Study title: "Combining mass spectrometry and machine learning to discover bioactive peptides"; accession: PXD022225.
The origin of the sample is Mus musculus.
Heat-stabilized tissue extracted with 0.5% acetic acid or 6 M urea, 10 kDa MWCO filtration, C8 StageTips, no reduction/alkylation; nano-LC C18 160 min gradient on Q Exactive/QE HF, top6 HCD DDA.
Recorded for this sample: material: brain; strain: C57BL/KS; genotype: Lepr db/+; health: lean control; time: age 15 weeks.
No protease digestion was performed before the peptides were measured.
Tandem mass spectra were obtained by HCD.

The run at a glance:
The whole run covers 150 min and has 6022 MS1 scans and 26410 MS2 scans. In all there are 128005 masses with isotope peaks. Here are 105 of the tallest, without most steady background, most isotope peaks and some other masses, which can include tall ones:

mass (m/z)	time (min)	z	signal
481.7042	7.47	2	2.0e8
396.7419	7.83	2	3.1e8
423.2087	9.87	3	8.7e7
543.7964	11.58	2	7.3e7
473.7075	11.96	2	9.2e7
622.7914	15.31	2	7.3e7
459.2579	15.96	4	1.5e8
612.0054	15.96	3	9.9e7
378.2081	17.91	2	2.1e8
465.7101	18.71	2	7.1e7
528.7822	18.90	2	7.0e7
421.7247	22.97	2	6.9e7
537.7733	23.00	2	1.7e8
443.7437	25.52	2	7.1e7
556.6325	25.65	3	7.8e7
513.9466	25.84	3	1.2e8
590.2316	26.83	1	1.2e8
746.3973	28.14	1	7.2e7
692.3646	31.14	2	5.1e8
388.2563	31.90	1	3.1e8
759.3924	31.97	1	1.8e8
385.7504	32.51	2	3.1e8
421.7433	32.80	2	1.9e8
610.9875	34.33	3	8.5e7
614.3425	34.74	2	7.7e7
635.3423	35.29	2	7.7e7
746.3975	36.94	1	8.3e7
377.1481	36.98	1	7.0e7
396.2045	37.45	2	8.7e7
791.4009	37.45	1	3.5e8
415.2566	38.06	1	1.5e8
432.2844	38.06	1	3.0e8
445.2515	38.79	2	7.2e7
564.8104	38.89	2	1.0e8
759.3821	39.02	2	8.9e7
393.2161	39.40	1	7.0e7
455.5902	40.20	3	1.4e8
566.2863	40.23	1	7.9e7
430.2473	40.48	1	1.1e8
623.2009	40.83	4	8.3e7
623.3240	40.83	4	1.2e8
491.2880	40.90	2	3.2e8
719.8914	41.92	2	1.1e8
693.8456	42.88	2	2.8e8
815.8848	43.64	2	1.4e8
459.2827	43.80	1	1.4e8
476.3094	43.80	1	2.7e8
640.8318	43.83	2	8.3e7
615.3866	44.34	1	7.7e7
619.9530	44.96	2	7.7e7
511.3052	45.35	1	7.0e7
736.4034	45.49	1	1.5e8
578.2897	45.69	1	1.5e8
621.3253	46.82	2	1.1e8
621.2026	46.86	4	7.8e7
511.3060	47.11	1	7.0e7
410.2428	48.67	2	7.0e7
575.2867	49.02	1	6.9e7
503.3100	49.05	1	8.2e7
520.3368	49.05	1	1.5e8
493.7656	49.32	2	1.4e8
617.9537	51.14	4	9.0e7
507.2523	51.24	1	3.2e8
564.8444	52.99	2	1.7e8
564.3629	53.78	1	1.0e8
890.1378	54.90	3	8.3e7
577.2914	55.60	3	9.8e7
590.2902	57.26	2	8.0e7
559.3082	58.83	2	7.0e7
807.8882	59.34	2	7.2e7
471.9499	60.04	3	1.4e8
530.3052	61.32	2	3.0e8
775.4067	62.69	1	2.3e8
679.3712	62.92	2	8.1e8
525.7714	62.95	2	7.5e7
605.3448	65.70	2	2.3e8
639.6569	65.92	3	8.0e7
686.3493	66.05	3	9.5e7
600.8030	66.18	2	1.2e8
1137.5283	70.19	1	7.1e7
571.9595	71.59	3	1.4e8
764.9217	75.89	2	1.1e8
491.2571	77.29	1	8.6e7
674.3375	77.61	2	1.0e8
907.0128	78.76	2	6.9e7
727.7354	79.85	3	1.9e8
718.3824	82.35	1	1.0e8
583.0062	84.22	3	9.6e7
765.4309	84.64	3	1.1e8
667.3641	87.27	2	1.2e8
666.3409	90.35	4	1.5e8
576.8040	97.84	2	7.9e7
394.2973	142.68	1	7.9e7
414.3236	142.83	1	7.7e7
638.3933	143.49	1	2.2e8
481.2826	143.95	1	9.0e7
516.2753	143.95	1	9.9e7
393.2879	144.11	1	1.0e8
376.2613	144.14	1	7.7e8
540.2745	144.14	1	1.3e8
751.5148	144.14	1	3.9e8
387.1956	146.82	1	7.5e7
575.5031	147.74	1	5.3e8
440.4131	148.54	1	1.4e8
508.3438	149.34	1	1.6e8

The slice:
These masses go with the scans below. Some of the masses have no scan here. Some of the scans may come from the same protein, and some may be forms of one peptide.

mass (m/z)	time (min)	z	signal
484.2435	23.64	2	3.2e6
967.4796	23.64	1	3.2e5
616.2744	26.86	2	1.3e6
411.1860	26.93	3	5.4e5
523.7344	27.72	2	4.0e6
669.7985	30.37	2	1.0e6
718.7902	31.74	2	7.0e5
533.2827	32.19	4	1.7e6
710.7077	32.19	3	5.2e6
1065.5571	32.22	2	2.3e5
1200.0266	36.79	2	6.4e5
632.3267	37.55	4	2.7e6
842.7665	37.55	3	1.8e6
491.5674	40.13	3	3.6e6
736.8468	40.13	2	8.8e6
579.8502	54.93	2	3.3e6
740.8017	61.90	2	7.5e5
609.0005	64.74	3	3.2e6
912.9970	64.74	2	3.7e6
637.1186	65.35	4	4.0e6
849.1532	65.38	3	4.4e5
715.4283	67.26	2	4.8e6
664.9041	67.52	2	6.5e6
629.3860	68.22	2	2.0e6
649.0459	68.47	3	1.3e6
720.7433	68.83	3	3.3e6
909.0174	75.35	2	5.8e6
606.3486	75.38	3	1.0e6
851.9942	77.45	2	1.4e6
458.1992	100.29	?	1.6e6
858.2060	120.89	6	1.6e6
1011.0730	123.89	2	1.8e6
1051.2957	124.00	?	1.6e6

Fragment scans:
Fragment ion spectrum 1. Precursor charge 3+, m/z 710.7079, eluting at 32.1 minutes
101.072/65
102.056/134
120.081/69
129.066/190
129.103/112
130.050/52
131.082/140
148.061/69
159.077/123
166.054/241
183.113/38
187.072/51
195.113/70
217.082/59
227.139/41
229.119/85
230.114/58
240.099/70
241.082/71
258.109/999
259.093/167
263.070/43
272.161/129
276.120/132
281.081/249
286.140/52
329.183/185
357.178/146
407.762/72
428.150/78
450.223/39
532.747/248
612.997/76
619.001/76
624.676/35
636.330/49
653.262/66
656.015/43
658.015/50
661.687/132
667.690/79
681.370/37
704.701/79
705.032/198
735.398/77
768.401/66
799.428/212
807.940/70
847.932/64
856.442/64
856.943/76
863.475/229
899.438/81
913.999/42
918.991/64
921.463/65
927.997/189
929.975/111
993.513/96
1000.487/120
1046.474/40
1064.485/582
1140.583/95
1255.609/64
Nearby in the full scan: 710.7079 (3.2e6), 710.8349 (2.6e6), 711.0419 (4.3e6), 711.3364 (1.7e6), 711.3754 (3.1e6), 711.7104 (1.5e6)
Top hit: SAIFGGARPREEVVQKEQE 0.99
Peak identities:
- 101.072: Imm-Q
- 102.056: Imm-E
- 120.081: Imm-F
- 130.050: y1-H2O
- 131.082: a2
- 148.061: y1
- 159.077: b2
- 229.119: internal-EV
- 258.109: y2-H2O
- 259.093: y2-NH3
- 272.161: b3
- 276.120: y2
- 636.330: b12++
- 658.015: y17+++
- 704.701: precursor-H2O+++
- 705.032: precursor-NH3+++
- 735.398: b14++
- 799.428: b15++
- 847.932: y15-NH3++
- 856.442: y15++
- 856.943: y15++ iso1
- 863.475: b16++
- 918.991: b17-H2O++
- 921.463: y16-NH3++
- 927.997: b17++
- 929.975: y16++
Probable second peptide in the scan: AGEVPARSPGAFDM(+15.99) (2+), giving b2 129.066, y1 166.054, y2 281.081, b4 357.178, y3 428.150, y6 653.262, b7 681.370, b8 768.401, b11 993.513, y10 1064.485, b12 1140.583, b13 1255.609

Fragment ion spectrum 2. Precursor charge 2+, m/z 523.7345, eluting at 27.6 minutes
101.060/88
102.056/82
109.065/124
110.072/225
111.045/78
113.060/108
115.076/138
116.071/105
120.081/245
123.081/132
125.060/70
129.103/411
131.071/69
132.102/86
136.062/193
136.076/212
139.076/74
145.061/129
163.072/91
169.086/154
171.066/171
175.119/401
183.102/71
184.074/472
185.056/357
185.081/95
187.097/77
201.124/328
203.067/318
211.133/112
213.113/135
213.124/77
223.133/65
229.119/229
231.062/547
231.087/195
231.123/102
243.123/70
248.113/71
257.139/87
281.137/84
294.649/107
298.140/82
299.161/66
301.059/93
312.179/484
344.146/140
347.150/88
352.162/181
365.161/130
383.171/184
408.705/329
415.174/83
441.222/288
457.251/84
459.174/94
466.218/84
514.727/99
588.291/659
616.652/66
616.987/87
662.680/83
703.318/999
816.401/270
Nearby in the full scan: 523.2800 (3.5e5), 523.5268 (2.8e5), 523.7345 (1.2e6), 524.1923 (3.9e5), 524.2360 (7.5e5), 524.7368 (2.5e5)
Top hit: DDLDFEHR 0.99
Peak identities:
- 102.056: Imm-E
- 110.072: Imm-H
- 120.081: Imm-F
- 175.119: y1
- 201.124: internal-DL-CO
- 203.067: a2
- 229.119: internal-DL
- 231.062: b2
- 294.649: y4++
- 312.179: y2
- 344.146: b3
- 352.162: y5++
- 408.705: y6++
- 441.222: y3
- 459.174: b4
- 466.218: y7++
- 514.727: precursor-H2O++
- 588.291: y4
- 703.318: y5
- 816.401: y6

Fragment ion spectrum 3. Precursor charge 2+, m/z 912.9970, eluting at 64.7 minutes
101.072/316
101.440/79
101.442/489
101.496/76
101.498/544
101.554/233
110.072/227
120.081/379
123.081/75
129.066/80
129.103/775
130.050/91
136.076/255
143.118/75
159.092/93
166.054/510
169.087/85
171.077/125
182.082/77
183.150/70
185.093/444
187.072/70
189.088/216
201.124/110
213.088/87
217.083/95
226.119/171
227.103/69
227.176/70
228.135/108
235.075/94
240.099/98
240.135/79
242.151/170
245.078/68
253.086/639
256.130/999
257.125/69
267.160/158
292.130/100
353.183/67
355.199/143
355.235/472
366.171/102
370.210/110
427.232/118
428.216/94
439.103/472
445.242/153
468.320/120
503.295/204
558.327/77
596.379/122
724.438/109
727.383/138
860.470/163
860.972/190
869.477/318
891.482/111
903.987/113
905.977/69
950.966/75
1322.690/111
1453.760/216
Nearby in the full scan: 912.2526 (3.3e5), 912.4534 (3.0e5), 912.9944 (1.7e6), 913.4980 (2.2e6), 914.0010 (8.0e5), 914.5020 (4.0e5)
Top hit: (+42.01)-AAAVPQRAWTVEQLRS 0.90
Peak identities:
- 101.072: Imm-Q
- 159.092: Imm-W
- 185.093: b2
- 228.135: a3
- 242.151: internal-AAV
- 256.130: b3
- 355.199: b4
- 503.295: y4
- 727.383: y12-NH3++
- 860.470: b15++
- 860.972: b15++ iso1
- 903.987: precursor-H2O++
- 1322.690: b12
- 1453.760: y12-NH3

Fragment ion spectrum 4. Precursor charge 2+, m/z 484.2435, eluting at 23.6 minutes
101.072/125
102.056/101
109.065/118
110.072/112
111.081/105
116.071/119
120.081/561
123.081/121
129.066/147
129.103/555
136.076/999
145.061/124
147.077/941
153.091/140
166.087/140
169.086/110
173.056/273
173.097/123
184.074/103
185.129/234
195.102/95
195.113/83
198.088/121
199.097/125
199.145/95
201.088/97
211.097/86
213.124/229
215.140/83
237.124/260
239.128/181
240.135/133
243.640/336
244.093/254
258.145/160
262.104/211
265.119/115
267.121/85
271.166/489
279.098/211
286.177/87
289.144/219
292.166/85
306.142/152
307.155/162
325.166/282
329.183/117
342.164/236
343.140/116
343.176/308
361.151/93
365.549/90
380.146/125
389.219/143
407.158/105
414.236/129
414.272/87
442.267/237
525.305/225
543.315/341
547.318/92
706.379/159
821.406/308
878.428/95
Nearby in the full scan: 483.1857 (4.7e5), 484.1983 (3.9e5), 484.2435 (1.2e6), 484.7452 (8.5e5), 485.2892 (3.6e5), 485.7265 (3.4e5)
Top hit: KEALTYDGA 0.99
Peak identities:
- 102.056: Imm-E
- 129.066: y2-H2O
- 136.076: Imm-Y
- 147.077: y2
- 213.124: b4-NH3++
- 240.135: b2-H2O
- 244.093: y3-H2O
- 258.145: b2
- 262.104: y3
- 286.177: internal-ALT
- 329.183: b3
- 380.146: internal-TYD
- 407.158: y4-H2O
- 414.272: a4
- 442.267: b4
- 525.305: b5-H2O
- 543.315: b5
- 706.379: b6
- 821.406: b7
- 878.428: b8

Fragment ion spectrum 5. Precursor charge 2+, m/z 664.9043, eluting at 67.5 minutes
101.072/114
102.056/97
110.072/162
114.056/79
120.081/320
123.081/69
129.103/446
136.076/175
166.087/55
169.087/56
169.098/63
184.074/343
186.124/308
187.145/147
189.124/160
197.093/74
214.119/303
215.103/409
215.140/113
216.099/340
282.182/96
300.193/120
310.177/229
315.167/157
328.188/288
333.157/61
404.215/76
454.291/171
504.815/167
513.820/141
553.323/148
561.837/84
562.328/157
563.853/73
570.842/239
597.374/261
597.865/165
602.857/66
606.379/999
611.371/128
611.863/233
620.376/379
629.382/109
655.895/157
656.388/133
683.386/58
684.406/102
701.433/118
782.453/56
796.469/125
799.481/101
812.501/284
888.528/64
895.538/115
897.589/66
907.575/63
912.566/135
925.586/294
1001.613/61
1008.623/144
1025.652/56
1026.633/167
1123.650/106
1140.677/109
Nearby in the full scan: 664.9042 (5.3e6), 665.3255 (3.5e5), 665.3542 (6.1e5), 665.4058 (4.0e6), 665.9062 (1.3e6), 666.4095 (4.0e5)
Top hit: (+42.01)-ATLLRSKLTNVA 0.99
Peak identities:
- 114.056: b1
- 186.124: internal-NV-CO
- 187.145: internal-TL-CO
- 189.124: y2
- 197.093: b2-H2O
- 214.119: internal-NV
- 215.103: b2
- 215.140: internal-TL
- 216.099: internal-TN
- 300.193: a3
- 310.177: b3-H2O
- 315.167: internal-TNV
- 328.188: b3
- 404.215: y4
- 454.291: b8-H2O++
- 504.815: b9-H2O++
- 513.820: b9++
- 561.837: b10-H2O++
- 562.328: b10-NH3++
- 570.842: b10++
- 597.374: b5
- 611.371: b11-H2O++
- 611.863: b11-NH3++
- 620.376: b11++
- 655.895: precursor-H2O++
- 656.388: precursor-NH3++
- 684.406: b6
- 812.501: b7
- 888.528: y8
- 897.589: a8
- 907.575: b8-H2O
- 925.586: b8
- 1001.613: y9
- 1008.623: b9-H2O
- 1026.633: b9
- 1123.650: b10-NH3
- 1140.677: b10

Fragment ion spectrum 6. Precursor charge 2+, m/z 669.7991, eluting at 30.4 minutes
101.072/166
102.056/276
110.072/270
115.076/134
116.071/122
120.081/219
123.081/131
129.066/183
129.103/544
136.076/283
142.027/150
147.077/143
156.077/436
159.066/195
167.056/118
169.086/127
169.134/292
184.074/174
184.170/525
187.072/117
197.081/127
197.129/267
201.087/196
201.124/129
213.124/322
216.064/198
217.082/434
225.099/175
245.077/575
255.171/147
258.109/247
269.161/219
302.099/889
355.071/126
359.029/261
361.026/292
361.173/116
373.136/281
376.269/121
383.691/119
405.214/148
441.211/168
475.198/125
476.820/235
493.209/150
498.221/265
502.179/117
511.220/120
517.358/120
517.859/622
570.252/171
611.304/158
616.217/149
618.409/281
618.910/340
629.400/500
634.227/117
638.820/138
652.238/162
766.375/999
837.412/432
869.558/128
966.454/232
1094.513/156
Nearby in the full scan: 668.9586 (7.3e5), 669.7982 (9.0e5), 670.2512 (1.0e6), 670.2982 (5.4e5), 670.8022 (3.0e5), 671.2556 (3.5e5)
Top hit: DEGAEAPVEGDIH 0.99
Peak identities:
- 102.056: Imm-E
- 110.072: Imm-H
- 156.077: y1
- 217.082: a2
- 245.077: b2
- 258.109: internal-EGA
- 269.161: y2
- 302.099: b3
- 373.136: b4
- 383.691: y7++
- 441.211: y4
- 498.221: internal-PVEGD
- 502.179: b5
- 570.252: y5
- 611.304: internal-PVEGDI
- 766.375: y7
- 837.412: y8
- 966.454: y9
- 1094.513: y11

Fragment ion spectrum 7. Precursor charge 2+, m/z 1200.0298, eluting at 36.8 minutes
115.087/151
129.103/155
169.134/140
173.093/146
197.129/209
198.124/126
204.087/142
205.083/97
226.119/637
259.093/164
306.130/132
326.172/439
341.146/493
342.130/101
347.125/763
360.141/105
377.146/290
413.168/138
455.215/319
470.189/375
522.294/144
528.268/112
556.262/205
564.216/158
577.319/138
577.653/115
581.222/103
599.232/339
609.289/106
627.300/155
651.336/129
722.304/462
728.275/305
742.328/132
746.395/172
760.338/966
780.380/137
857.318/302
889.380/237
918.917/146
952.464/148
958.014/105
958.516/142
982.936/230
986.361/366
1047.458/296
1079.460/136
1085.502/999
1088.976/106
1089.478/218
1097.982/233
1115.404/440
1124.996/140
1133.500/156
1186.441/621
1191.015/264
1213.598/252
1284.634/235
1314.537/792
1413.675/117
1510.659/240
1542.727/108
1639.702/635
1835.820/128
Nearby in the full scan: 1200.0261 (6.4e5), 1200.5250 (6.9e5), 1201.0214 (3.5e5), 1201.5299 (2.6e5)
Top hit: PQDEEEEEEAKPVEPVEETAD 0.99
Peak identities:
- 169.134: internal-PV-CO
- 173.093: internal-TA
- 197.129: internal-PV
- 198.124: a2
- 205.083: y2
- 226.119: b2
- 259.093: internal-EE
- 306.130: y3
- 326.172: internal-PVE
- 341.146: b3
- 342.130: internal-EET-H2O
- 360.141: internal-EET
- 455.215: internal-EPVE
- 470.189: b4
- 522.294: internal-PVEPV
- 556.262: internal-PVEET
- 564.216: y5
- 581.222: b5-H2O
- 599.232: b5
- 627.300: internal-PVEETA
- 651.336: internal-PVEPVE
- 728.275: b6
- 742.328: y7-H2O
- 760.338: y7
- 857.318: b7
- 889.380: y8
- 982.936: b17++
- 986.361: b8
- 1047.458: b18++
- 1085.502: y10
- 1088.976: b19-H2O++
- 1089.478: b19-NH3++
- 1097.982: b19++
- 1115.404: b9
- 1124.996: b20-NH3++
- 1133.500: b20++
- 1186.441: b10
- 1191.015: precursor-H2O++
- 1213.598: y11
- 1284.634: y12
- 1314.537: b11
- 1413.675: y13
- 1510.659: b13
- 1542.727: y14
- 1639.702: b14
- 1835.820: b16

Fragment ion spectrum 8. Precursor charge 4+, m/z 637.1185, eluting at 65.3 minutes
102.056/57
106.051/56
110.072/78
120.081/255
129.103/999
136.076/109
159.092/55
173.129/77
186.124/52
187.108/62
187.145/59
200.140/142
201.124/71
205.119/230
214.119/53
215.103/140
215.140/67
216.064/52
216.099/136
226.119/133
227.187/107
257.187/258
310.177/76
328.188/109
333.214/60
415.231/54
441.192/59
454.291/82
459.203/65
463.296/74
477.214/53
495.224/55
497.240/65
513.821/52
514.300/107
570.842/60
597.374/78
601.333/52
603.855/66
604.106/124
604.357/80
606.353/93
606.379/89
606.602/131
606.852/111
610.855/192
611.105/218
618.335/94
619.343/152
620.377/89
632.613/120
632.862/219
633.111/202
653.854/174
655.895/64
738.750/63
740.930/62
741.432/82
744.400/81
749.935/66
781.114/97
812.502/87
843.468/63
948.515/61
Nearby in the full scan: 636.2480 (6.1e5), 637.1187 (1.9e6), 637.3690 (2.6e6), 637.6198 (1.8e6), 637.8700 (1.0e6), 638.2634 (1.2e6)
Relative to scan 5, the neutral mass is about 1216.65 Da heavier. Recurring here: that scan's b2, b3, b5, b7, b9++, b10++ and b11++.
Top hit: (+42.01)-ATLLRSKLTNVATSVSNKSQAKVS 0.99
Peak identities:
- 106.051: y1
- 187.108: a2
- 205.119: y2
- 215.103: b2
- 310.177: y6++
- 328.188: b3
- 333.214: y3
- 415.231: internal-KSQA
- 454.291: b8-H2O++
- 463.296: b8++
- 513.821: b9++
- 514.300: y5-H2O
- 570.842: b10++
- 597.374: b5
- 601.333: y6-H2O
- 618.335: y12++
- 619.343: y6
- 620.377: b11++
- 632.613: precursor-H2O++++
- 632.862: precursor-NH3++++
- 633.111: precursor-NH3++++ iso1
- 653.854: y13++
- 655.895: b12++
- 740.930: b14-H2O++
- 741.432: b14-H2O++ iso1
- 749.935: b14++
- 781.114: b22+++
- 812.502: b7
- 843.468: y8-H2O
- 948.515: y9

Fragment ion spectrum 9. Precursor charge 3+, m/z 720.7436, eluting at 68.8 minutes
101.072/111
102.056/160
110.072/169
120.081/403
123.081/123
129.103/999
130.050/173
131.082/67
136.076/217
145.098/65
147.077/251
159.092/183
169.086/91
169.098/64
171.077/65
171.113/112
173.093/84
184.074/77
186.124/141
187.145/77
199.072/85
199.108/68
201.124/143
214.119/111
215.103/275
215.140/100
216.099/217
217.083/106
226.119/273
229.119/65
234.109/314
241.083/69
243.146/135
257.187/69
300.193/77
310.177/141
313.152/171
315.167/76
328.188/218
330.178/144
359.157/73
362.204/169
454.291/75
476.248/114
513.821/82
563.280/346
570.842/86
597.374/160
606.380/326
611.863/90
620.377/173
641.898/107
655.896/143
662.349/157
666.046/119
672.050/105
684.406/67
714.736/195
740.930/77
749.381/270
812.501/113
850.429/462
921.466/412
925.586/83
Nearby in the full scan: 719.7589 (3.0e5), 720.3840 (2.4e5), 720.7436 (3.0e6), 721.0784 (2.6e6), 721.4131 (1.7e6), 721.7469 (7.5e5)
Compared with scan 8, this peptide measures about 385.24 Da lighter. The peaks in common include scan 8's b2, b3, b5, b7, b9++, b10++, b11++ and b12++. Shifted by that mass: scan 8's y6 to 234.109 (y2 here), y9 to 563.280 (y5 here).
Top hit: (+42.01)-ATLLRSKLTNVATSVSNKSQ 0.99
Peak identities:
- 101.072: Imm-Q
- 130.050: y1-NH3
- 147.077: y1
- 171.113: internal-VA
- 173.093: y3-NH3++
- 186.124: internal-NV-CO
- 187.145: internal-TL-CO
- 214.119: internal-NV
- 215.103: b2
- 215.140: internal-TL
- 216.099: y2-H2O
- 217.083: y2-NH3
- 234.109: y2
- 243.146: internal-NK
- 300.193: a3
- 310.177: b3-H2O
- 315.167: internal-TNV
- 328.188: b3
- 330.178: internal-SNK
- 362.204: y3
- 454.291: b8-H2O++
- 476.248: y4
- 513.821: b9++
- 563.280: y5
- 570.842: b10++
- 597.374: b5
- 611.863: b11-NH3++
- 620.377: b11++
- 655.896: b12++
- 662.349: y6
- 684.406: b6
- 714.736: precursor-H2O+++
- 740.930: b14-H2O++
- 749.381: y7
- 812.501: b7
- 850.429: y8
- 921.466: y9
- 925.586: b8

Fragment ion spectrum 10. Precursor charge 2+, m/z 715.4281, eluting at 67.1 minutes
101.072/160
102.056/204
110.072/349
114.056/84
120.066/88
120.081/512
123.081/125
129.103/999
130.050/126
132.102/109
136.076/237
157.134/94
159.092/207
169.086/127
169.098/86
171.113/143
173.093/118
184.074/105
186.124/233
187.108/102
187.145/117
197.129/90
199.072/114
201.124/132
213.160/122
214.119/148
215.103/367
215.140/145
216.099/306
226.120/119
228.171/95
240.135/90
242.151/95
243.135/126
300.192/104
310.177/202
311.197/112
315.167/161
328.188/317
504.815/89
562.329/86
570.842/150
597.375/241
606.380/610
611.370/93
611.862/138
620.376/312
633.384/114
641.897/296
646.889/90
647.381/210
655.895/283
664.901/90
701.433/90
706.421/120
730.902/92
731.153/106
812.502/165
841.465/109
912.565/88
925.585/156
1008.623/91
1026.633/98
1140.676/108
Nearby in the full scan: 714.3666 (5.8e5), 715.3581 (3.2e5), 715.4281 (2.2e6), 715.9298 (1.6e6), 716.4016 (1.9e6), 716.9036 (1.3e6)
Compared with scan 5, this peptide measures about 101.05 Da heavier. Recurring here: scan 5's b3, b5, b7, b8, b9, b10, b10++ and b11++.
Top hit: (+42.01)-ATLLRSKLTNVAT 0.99
Peak identities:
- 102.056: y1-H2O
- 114.056: b1
- 120.066: y1
- 173.093: y2-H2O
- 187.108: a2
- 215.103: b2
- 300.192: a3
- 310.177: b3-H2O
- 315.167: internal-TNV
- 328.188: b3
- 504.815: b9-H2O++
- 562.329: b10-NH3++
- 570.842: b10++
- 597.375: b5
- 611.370: b11-H2O++
- 611.862: b11-NH3++
- 620.376: b11++
- 646.889: b12-H2O++
- 647.381: b12-NH3++
- 655.895: b12++
- 706.421: precursor-H2O++
- 812.502: b7
- 925.585: b8
- 1008.623: b9-H2O
- 1026.633: b9
- 1140.676: b10

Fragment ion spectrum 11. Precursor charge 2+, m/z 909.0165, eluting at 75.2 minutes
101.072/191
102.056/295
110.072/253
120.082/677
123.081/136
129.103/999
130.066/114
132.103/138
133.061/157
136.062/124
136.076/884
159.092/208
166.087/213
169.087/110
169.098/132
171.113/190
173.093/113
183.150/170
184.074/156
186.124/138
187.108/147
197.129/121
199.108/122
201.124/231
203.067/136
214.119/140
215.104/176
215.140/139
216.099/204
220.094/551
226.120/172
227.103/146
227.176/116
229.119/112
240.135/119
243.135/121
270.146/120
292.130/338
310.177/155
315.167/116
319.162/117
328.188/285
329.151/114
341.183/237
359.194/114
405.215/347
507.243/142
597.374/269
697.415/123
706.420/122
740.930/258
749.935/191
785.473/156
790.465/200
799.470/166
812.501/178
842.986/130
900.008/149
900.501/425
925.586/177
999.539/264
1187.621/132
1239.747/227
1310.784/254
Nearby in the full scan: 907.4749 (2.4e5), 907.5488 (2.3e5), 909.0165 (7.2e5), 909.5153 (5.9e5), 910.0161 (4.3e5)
Against scan 9, this peptide measures about 343.19 Da lighter. Recurring here: that scan's b2, b3, b5, b7 and b8. Shifted by that mass: that scan's y4 to 133.061 (y1 here), y5 to 220.094 (y2 here), y6 to 319.162 (y3 here), y8 to 507.243 (y5 here).
Top hit: (+42.01)-ATLLRSKLTNVATSVSN 0.99
Peak identities:
- 133.061: y1
- 187.108: a2
- 203.067: y2-NH3
- 215.104: b2
- 220.094: y2
- 310.177: b3-H2O
- 315.167: internal-TNV
- 319.162: y3
- 328.188: b3
- 359.194: internal-VATS
- 507.243: y5
- 597.374: b5
- 697.415: b13-H2O++
- 706.420: b13++
- 740.930: b14-H2O++
- 749.935: b14++
- 790.465: b15-H2O++
- 799.470: b15++
- 812.501: b7
- 842.986: b16++
- 900.008: precursor-H2O++
- 900.501: precursor-NH3++
- 925.586: b8
- 1239.747: b11
- 1310.784: b12

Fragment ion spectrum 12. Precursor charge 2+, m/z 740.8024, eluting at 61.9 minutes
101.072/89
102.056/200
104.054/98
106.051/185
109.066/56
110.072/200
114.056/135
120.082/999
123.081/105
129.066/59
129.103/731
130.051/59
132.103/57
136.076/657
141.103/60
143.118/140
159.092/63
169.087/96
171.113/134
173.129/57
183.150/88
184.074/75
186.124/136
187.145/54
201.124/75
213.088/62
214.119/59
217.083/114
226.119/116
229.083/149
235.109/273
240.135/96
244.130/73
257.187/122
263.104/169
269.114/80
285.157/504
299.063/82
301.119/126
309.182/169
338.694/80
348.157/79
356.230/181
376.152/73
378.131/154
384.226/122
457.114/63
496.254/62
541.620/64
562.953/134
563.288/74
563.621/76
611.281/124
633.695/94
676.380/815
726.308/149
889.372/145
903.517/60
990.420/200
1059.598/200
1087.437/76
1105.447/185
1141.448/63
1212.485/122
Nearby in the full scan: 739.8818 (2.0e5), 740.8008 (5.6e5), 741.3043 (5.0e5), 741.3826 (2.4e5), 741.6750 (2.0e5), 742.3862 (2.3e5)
Top hit: (+42.01)-ADFDTYDDRAYS 0.99
Peak identities:
- 106.051: y1
- 114.056: b1
- 120.082: Imm-F
- 136.076: Imm-Y
- 229.083: b2
- 269.114: y2
- 348.157: a3
- 376.152: b3
- 378.131: internal-DFD
- 496.254: y4
- 611.281: y5
- 726.308: y6
- 889.372: y7
- 990.420: y8
- 1087.437: y9-H2O
- 1105.447: y9
- 1141.448: b9
- 1212.485: b10

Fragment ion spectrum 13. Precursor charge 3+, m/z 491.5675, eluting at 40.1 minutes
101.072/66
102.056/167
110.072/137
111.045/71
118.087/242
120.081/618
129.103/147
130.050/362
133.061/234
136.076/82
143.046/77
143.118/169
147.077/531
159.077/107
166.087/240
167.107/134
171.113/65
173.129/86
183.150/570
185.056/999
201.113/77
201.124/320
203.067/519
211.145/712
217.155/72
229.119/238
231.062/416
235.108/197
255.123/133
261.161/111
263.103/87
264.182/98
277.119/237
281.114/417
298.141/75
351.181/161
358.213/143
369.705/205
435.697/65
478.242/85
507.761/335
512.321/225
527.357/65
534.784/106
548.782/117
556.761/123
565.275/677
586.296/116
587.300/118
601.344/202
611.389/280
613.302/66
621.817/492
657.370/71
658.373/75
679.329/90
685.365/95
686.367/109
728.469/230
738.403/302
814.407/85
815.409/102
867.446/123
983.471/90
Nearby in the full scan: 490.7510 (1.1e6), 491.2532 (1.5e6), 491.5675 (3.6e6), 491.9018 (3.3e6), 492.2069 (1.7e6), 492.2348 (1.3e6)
Against scan 2, the neutral mass is about 426.23 Da heavier. Shared peaks include scan 2's b2. Moved by the same mass, divided by the ion's charge: scan 2's y1 to 601.344 (y5 here), y2 to 738.403 (y6 here), y3 to 867.446 (y7 here), y4++ to 507.761 (y8++ here), y5++ to 565.275 (y9++ here).
Top hit: DDLDFEHRQGLQ 0.99
Peak identities:
- 101.072: Imm-Q
- 102.056: Imm-E
- 110.072: Imm-H
- 120.081: Imm-F
- 130.050: y1-NH3
- 147.077: y1
- 203.067: a2
- 231.062: b2
- 369.705: y6++
- 507.761: y8++
- 556.761: y9-NH3++
- 565.275: y9++
- 601.344: y5
- 613.302: y10-NH3++
- 621.817: y10++
- 679.329: y11++
- 738.403: y6
- 867.446: y7

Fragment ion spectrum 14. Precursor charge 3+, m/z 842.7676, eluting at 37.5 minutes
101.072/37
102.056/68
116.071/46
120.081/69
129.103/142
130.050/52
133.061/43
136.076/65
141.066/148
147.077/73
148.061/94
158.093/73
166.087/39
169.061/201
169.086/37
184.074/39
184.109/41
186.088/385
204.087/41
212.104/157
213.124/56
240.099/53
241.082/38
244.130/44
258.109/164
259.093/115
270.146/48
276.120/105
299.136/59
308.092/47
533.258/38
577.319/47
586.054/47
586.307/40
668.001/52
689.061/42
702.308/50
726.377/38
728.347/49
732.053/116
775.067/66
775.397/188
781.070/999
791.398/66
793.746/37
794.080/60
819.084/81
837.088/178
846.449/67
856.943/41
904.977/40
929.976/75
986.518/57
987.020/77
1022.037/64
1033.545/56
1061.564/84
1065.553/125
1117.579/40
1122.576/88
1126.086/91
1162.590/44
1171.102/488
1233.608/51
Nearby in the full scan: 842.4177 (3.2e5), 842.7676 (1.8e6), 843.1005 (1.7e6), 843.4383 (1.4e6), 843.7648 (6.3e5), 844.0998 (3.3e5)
Against scan 1, this peptide measures about 396.18 Da heavier. Shared peaks include that scan's y1, y2 and y16++. Moved by the same mass, divided by the ion's charge: scan 1's b16++ to 1061.564 (b20++ here), b17++ to 1126.086 (b21++ here).
Top hit: ANPNSAIFGGARPREEVVQKEQE 0.90
Peak identities:
- 101.072: Imm-Q
- 102.056: Imm-E
- 120.081: Imm-F
- 130.050: y1-H2O
- 148.061: y1
- 158.093: a2
- 169.061: b2-NH3
- 184.109: internal-NP-CO
- 186.088: b2
- 212.104: internal-NP
- 258.109: y2-H2O
- 259.093: y2-NH3
- 276.120: y2
- 299.136: internal-PNS
- 533.258: y4
- 781.070: y21+++
- 819.084: y22+++
- 837.088: precursor-NH3+++
- 929.976: y16++
- 986.518: y17++
- 987.020: y17++ iso1
- 1022.037: y18++
- 1061.564: b20++
- 1065.553: y19++
- 1117.579: b21-NH3++
- 1122.576: y20++
- 1126.086: b21++
- 1162.590: y21-NH3++
- 1171.102: y21++

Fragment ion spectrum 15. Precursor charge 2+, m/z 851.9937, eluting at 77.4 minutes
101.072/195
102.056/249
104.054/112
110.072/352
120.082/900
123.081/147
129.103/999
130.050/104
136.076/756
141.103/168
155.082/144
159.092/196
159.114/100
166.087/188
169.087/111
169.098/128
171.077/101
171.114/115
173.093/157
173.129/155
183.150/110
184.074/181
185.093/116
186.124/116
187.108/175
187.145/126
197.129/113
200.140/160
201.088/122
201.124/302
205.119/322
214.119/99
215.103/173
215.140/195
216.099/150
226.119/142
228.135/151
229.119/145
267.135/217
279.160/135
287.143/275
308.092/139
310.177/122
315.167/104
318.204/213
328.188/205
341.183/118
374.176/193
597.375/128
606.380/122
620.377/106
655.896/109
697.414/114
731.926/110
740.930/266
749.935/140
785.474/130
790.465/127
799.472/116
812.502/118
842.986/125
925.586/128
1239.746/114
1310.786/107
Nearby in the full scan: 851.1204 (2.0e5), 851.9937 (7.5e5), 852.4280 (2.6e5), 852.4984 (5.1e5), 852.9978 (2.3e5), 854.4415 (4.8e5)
Relative to scan 11, this peptide measures about 114.05 Da lighter. The peaks in common include scan 11's b3, b5, b7, b8, b11, b12, b14++ and b15++. Moved by the same mass: that scan's y3 to 205.119 (y2 here).
Top hit: (+42.01)-ATLLRSKLTNVATSVS 0.99
Peak identities:
- 187.108: a2
- 205.119: y2
- 215.103: b2
- 310.177: b3-H2O
- 315.167: internal-TNV
- 328.188: b3
- 597.375: b5
- 620.377: b11++
- 655.896: b12++
- 697.414: b13-H2O++
- 740.930: b14-H2O++
- 749.935: b14++
- 790.465: b15-H2O++
- 799.472: b15++
- 812.502: b7
- 842.986: precursor-H2O++
- 925.586: b8
- 1239.746: b11
- 1310.786: b12

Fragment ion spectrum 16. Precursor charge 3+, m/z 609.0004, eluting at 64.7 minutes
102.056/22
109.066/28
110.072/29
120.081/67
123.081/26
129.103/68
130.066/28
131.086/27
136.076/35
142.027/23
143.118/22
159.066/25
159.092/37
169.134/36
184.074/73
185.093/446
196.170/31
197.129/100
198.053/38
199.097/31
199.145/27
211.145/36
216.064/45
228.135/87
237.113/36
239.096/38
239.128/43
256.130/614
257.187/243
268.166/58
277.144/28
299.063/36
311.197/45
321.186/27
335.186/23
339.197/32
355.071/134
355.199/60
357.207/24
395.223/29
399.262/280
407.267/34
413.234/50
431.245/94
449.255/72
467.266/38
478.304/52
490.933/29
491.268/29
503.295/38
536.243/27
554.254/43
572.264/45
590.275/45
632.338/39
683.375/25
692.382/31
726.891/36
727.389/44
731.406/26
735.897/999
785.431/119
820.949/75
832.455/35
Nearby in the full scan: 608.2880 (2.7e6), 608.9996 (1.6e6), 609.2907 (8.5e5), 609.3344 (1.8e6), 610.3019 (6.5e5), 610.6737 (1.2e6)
Same neutral mass as scan 3, at another charge and at about the same time. Recurring here: scan 3's b2, b3, b4 and y4.
Top hit: (+42.01)-AAAVPQRAWTVEQLRS 0.90
Peak identities:
- 102.056: Imm-E
- 159.092: Imm-W
- 169.134: internal-VP-CO
- 185.093: b2
- 197.129: internal-VP
- 228.135: a3
- 256.130: b3
- 268.166: internal-AVP
- 355.199: b4
- 395.223: b8-H2O++
- 503.295: y4
- 632.338: y5
- 726.891: y12-H2O++
- 727.389: y12-NH3++
- 731.406: y6
- 735.897: y12++
- 785.431: y13++
- 820.949: y14++
- 832.455: y7

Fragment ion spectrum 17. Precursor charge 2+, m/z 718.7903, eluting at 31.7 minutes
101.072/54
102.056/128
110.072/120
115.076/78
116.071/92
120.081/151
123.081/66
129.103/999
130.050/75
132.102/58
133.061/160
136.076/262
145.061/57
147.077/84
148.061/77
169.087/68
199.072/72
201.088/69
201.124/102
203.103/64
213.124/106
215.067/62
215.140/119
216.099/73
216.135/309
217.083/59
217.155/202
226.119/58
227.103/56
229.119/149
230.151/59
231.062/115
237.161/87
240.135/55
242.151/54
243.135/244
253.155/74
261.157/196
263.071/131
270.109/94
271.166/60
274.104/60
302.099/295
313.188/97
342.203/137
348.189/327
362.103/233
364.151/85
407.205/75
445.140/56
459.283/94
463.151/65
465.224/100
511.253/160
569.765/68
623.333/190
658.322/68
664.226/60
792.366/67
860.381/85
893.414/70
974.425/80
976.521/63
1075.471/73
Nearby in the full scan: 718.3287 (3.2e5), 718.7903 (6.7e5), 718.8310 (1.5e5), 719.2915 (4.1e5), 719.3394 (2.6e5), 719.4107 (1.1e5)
Top hit: (+42.01)-GDM(+15.99)TNSDFYSKN 0.99
Peak identities:
- 120.081: Imm-F
- 133.061: y1
- 136.076: Imm-Y
- 215.067: b2
- 261.157: y2
- 348.189: y3
- 362.103: b3
- 445.140: b4-H2O
- 463.151: b4
- 511.253: y4
- 658.322: y5
- 664.226: b6
- 860.381: y7
- 974.425: y8
- 1075.471: y9

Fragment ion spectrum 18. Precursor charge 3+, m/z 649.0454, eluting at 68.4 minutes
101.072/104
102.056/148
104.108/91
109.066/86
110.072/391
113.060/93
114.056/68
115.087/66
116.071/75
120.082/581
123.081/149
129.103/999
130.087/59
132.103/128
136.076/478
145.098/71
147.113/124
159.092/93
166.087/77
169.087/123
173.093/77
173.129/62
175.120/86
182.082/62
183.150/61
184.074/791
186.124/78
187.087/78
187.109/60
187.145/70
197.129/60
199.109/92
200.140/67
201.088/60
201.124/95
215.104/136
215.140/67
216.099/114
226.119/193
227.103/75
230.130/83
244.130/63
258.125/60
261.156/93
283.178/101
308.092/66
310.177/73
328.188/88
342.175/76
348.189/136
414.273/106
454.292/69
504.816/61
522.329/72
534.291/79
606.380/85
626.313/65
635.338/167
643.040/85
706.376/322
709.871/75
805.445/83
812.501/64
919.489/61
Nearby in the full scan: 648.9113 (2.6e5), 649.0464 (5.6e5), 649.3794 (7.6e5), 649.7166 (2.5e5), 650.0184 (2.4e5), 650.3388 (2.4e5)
Against scan 11, the neutral mass is about 128.10 Da heavier. The peaks in common include that scan's b2, b3 and b7. Shifted by that mass: that scan's y1 to 261.156 (y2 here), y2 to 348.189 (y3 here), y5 to 635.338 (y6 here).
Top hit: (+42.01)-ATLLRSKLTNVATSVSNK 0.99
Peak identities:
- 114.056: b1
- 129.103: y1-H2O
- 130.087: y1-NH3
- 147.113: y1
- 166.087: y3-NH3++
- 187.109: a2
- 215.104: b2
- 244.130: y2-NH3
- 261.156: y2
- 310.177: b3-H2O
- 328.188: b3
- 348.189: y3
- 454.292: b8-H2O++
- 504.816: b9-H2O++
- 534.291: y5
- 635.338: y6
- 643.040: precursor-H2O+++
- 706.376: y7
- 805.445: y8
- 812.501: b7
- 919.489: y9

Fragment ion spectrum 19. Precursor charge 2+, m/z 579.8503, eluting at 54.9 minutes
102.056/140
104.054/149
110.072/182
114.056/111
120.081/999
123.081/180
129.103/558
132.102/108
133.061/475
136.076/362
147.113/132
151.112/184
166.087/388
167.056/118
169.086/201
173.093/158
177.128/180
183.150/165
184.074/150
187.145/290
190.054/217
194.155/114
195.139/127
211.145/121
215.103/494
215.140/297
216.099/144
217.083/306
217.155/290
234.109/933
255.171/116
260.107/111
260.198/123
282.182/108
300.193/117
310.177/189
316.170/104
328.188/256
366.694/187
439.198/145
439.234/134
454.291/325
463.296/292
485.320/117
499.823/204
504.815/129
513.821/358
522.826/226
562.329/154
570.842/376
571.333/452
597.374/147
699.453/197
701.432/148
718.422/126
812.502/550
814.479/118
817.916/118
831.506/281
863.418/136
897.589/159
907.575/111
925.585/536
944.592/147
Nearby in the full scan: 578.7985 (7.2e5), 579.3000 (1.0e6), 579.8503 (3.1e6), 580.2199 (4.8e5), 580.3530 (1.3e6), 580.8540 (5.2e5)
Relative to scan 5, this peptide measures about 170.11 Da lighter. The peaks in common include that scan's b1, b2, b3, b5, b7, b8 and b9++. Shifted by that mass: that scan's y4 to 234.109 (y2 here), y8 to 718.422 (y6 here), y9 to 831.506 (y7 here).
Top hit: (+42.01)-ATLLRSKLTN 0.99
Peak identities:
- 114.056: b1
- 133.061: y1
- 187.145: internal-TL-CO
- 215.103: b2
- 215.140: internal-TL
- 216.099: y2-H2O
- 217.083: y2-NH3
- 234.109: y2
- 300.193: a3
- 310.177: b3-H2O
- 328.188: b3
- 454.291: b8-H2O++
- 463.296: b8++
- 485.320: internal-LRSK
- 504.815: b9-H2O++
- 513.821: b9++
- 570.842: precursor-H2O++
- 571.333: precursor-NH3++
- 597.374: b5
- 718.422: y6
- 812.502: b7
- 814.479: y7-NH3
- 831.506: y7
- 897.589: a8
- 907.575: b8-H2O
- 925.585: b8
- 944.592: y8

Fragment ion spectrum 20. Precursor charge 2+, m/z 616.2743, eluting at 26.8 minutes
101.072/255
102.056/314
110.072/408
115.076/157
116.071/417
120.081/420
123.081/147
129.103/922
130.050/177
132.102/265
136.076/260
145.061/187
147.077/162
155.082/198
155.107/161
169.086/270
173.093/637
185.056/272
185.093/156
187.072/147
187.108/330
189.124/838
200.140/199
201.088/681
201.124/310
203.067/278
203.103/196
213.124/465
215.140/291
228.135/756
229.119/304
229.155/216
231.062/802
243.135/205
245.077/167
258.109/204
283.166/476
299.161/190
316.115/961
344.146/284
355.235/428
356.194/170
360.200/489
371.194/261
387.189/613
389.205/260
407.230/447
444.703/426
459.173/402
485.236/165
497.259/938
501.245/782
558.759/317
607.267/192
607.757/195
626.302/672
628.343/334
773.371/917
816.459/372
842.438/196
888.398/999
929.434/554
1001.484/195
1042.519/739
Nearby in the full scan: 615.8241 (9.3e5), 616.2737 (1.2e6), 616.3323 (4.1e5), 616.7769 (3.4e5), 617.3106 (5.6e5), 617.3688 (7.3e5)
Relative to scan 2, the neutral mass is about 185.08 Da heavier. Shared peaks include that scan's b2, b3 and b4. Moved by the same mass, divided by the ion's charge: scan 2's y1 to 360.200 (y3 here), y2 to 497.259 (y4 here), y3 to 626.302 (y5 here), y4 to 773.371 (y6 here), y4++ to 387.189 (y6++ here).
Top hit: DDLDFEHRQG 0.99
Peak identities:
- 101.072: Imm-Q
- 102.056: Imm-E
- 110.072: Imm-H
- 120.081: Imm-F
- 187.072: y2-NH3
- 203.067: a2
- 231.062: b2
- 344.146: b3
- 360.200: y3
- 387.189: y6++
- 444.703: y7++
- 459.173: b4
- 497.259: y4
- 501.245: y8++
- 558.759: y9++
- 607.267: precursor-H2O++
- 607.757: precursor-NH3++
- 626.302: y5
- 773.371: y6
- 888.398: y7
- 1001.484: y8

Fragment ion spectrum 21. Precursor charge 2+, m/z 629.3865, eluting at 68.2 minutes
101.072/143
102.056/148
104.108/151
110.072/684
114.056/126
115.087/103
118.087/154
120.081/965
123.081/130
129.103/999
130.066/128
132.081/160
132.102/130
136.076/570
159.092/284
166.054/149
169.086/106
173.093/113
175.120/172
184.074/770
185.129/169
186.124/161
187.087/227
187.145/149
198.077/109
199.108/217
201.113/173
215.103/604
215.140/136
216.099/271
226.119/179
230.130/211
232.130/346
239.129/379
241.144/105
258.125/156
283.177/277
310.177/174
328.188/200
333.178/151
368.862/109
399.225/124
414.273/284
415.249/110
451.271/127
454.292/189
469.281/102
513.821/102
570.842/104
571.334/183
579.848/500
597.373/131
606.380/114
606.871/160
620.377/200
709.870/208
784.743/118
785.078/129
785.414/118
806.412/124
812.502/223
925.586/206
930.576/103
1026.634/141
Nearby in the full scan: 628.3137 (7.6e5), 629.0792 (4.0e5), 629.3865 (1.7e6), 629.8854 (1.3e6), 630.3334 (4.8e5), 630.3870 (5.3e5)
Compared with scan 5, the neutral mass is about 71.04 Da lighter. Recurring here: scan 5's b2, b3, b5, b7, b8, b9, b9++ and b10++. Shifted by that mass: scan 5's y2 to 118.087 (y1 here), y4 to 333.178 (y3 here), y9 to 930.576 (y8 here).
Top hit: (+42.01)-ATLLRSKLTNV 0.99
Peak identities:
- 114.056: b1
- 118.087: y1
- 215.103: b2
- 232.130: y2
- 310.177: b3-H2O
- 328.188: b3
- 333.178: y3
- 454.292: b8-H2O++
- 513.821: b9++
- 570.842: b10++
- 597.373: b5
- 620.377: precursor-H2O++
- 812.502: b7
- 925.586: b8
- 930.576: y8
- 1026.634: b9

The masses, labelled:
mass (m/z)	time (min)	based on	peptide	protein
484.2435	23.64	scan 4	KEALTYDGA	Eif4h
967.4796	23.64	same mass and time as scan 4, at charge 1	KEALTYDGA	Eif4h
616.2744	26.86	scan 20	DDLDFEHRQG	Slc32a1
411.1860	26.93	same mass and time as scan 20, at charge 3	DDLDFEHRQG	Slc32a1
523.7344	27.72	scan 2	DDLDFEHR	Slc32a1
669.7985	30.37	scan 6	DEGAEAPVEGDIH	Slc32a1
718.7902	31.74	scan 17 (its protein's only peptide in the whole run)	(+42.01)-GDM(+15.99)TNSDFYSKN	Atp2b2 (rests on one peptide)
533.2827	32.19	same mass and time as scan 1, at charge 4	SAIFGGARPREEVVQKEQE	Eif4h
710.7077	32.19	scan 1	SAIFGGARPREEVVQKEQE	Eif4h
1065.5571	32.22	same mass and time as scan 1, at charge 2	SAIFGGARPREEVVQKEQE	Eif4h
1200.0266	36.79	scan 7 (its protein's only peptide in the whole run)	PQDEEEEEEAKPVEPVEETAD	Chchd4 (rests on one peptide)
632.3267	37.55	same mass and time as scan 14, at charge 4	ANPNSAIFGGARPREEVVQKEQE	Eif4h
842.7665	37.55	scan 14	ANPNSAIFGGARPREEVVQKEQE	Eif4h
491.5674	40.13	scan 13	DDLDFEHRQGLQ	Slc32a1
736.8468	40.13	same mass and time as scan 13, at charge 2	DDLDFEHRQGLQ	Slc32a1
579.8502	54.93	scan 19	(+42.01)-ATLLRSKLTN	Slc32a1
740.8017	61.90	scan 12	(+42.01)-ADFDTYDDRAYS	Eif4h
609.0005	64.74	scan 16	(+42.01)-AAAVPQRAWTVEQLRS	Fkbp3
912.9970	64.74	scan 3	(+42.01)-AAAVPQRAWTVEQLRS	Fkbp3
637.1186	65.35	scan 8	(+42.01)-ATLLRSKLTNVATSVSNKSQAKVS	Slc32a1
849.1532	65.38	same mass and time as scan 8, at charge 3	(+42.01)-ATLLRSKLTNVATSVSNKSQAKVS	Slc32a1
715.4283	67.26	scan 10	(+42.01)-ATLLRSKLTNVAT	Slc32a1
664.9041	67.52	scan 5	(+42.01)-ATLLRSKLTNVA	Slc32a1
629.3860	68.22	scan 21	(+42.01)-ATLLRSKLTNV	Slc32a1
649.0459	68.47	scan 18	(+42.01)-ATLLRSKLTNVATSVSNK	Slc32a1
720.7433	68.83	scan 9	(+42.01)-ATLLRSKLTNVATSVSNKSQ	Slc32a1
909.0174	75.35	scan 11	(+42.01)-ATLLRSKLTNVATSVSN	Slc32a1
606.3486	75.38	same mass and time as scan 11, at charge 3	(+42.01)-ATLLRSKLTNVATSVSN	Slc32a1
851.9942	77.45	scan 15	(+42.01)-ATLLRSKLTNVATSVS	Slc32a1
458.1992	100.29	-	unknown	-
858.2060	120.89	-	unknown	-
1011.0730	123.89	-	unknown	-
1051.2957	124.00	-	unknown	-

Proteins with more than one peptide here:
- Scans 1, 4, 12 and 14: 4 peptides of Eukaryotic translation initiation factor 4H (Eif4h, Q9WUK2). These scans cover residues 2-13, 96-104 and 226-248 of its 248 residues.
- Scans 2, 5, 6, 8, 9, 10, 11, 13, 15, 18, 19, 20 and 21: 13 peptides of Vesicular inhibitory amino acid transporter (Slc32a1, O35633). These scans cover residues 2-25, 48-59 and 72-84 of its 525 residues.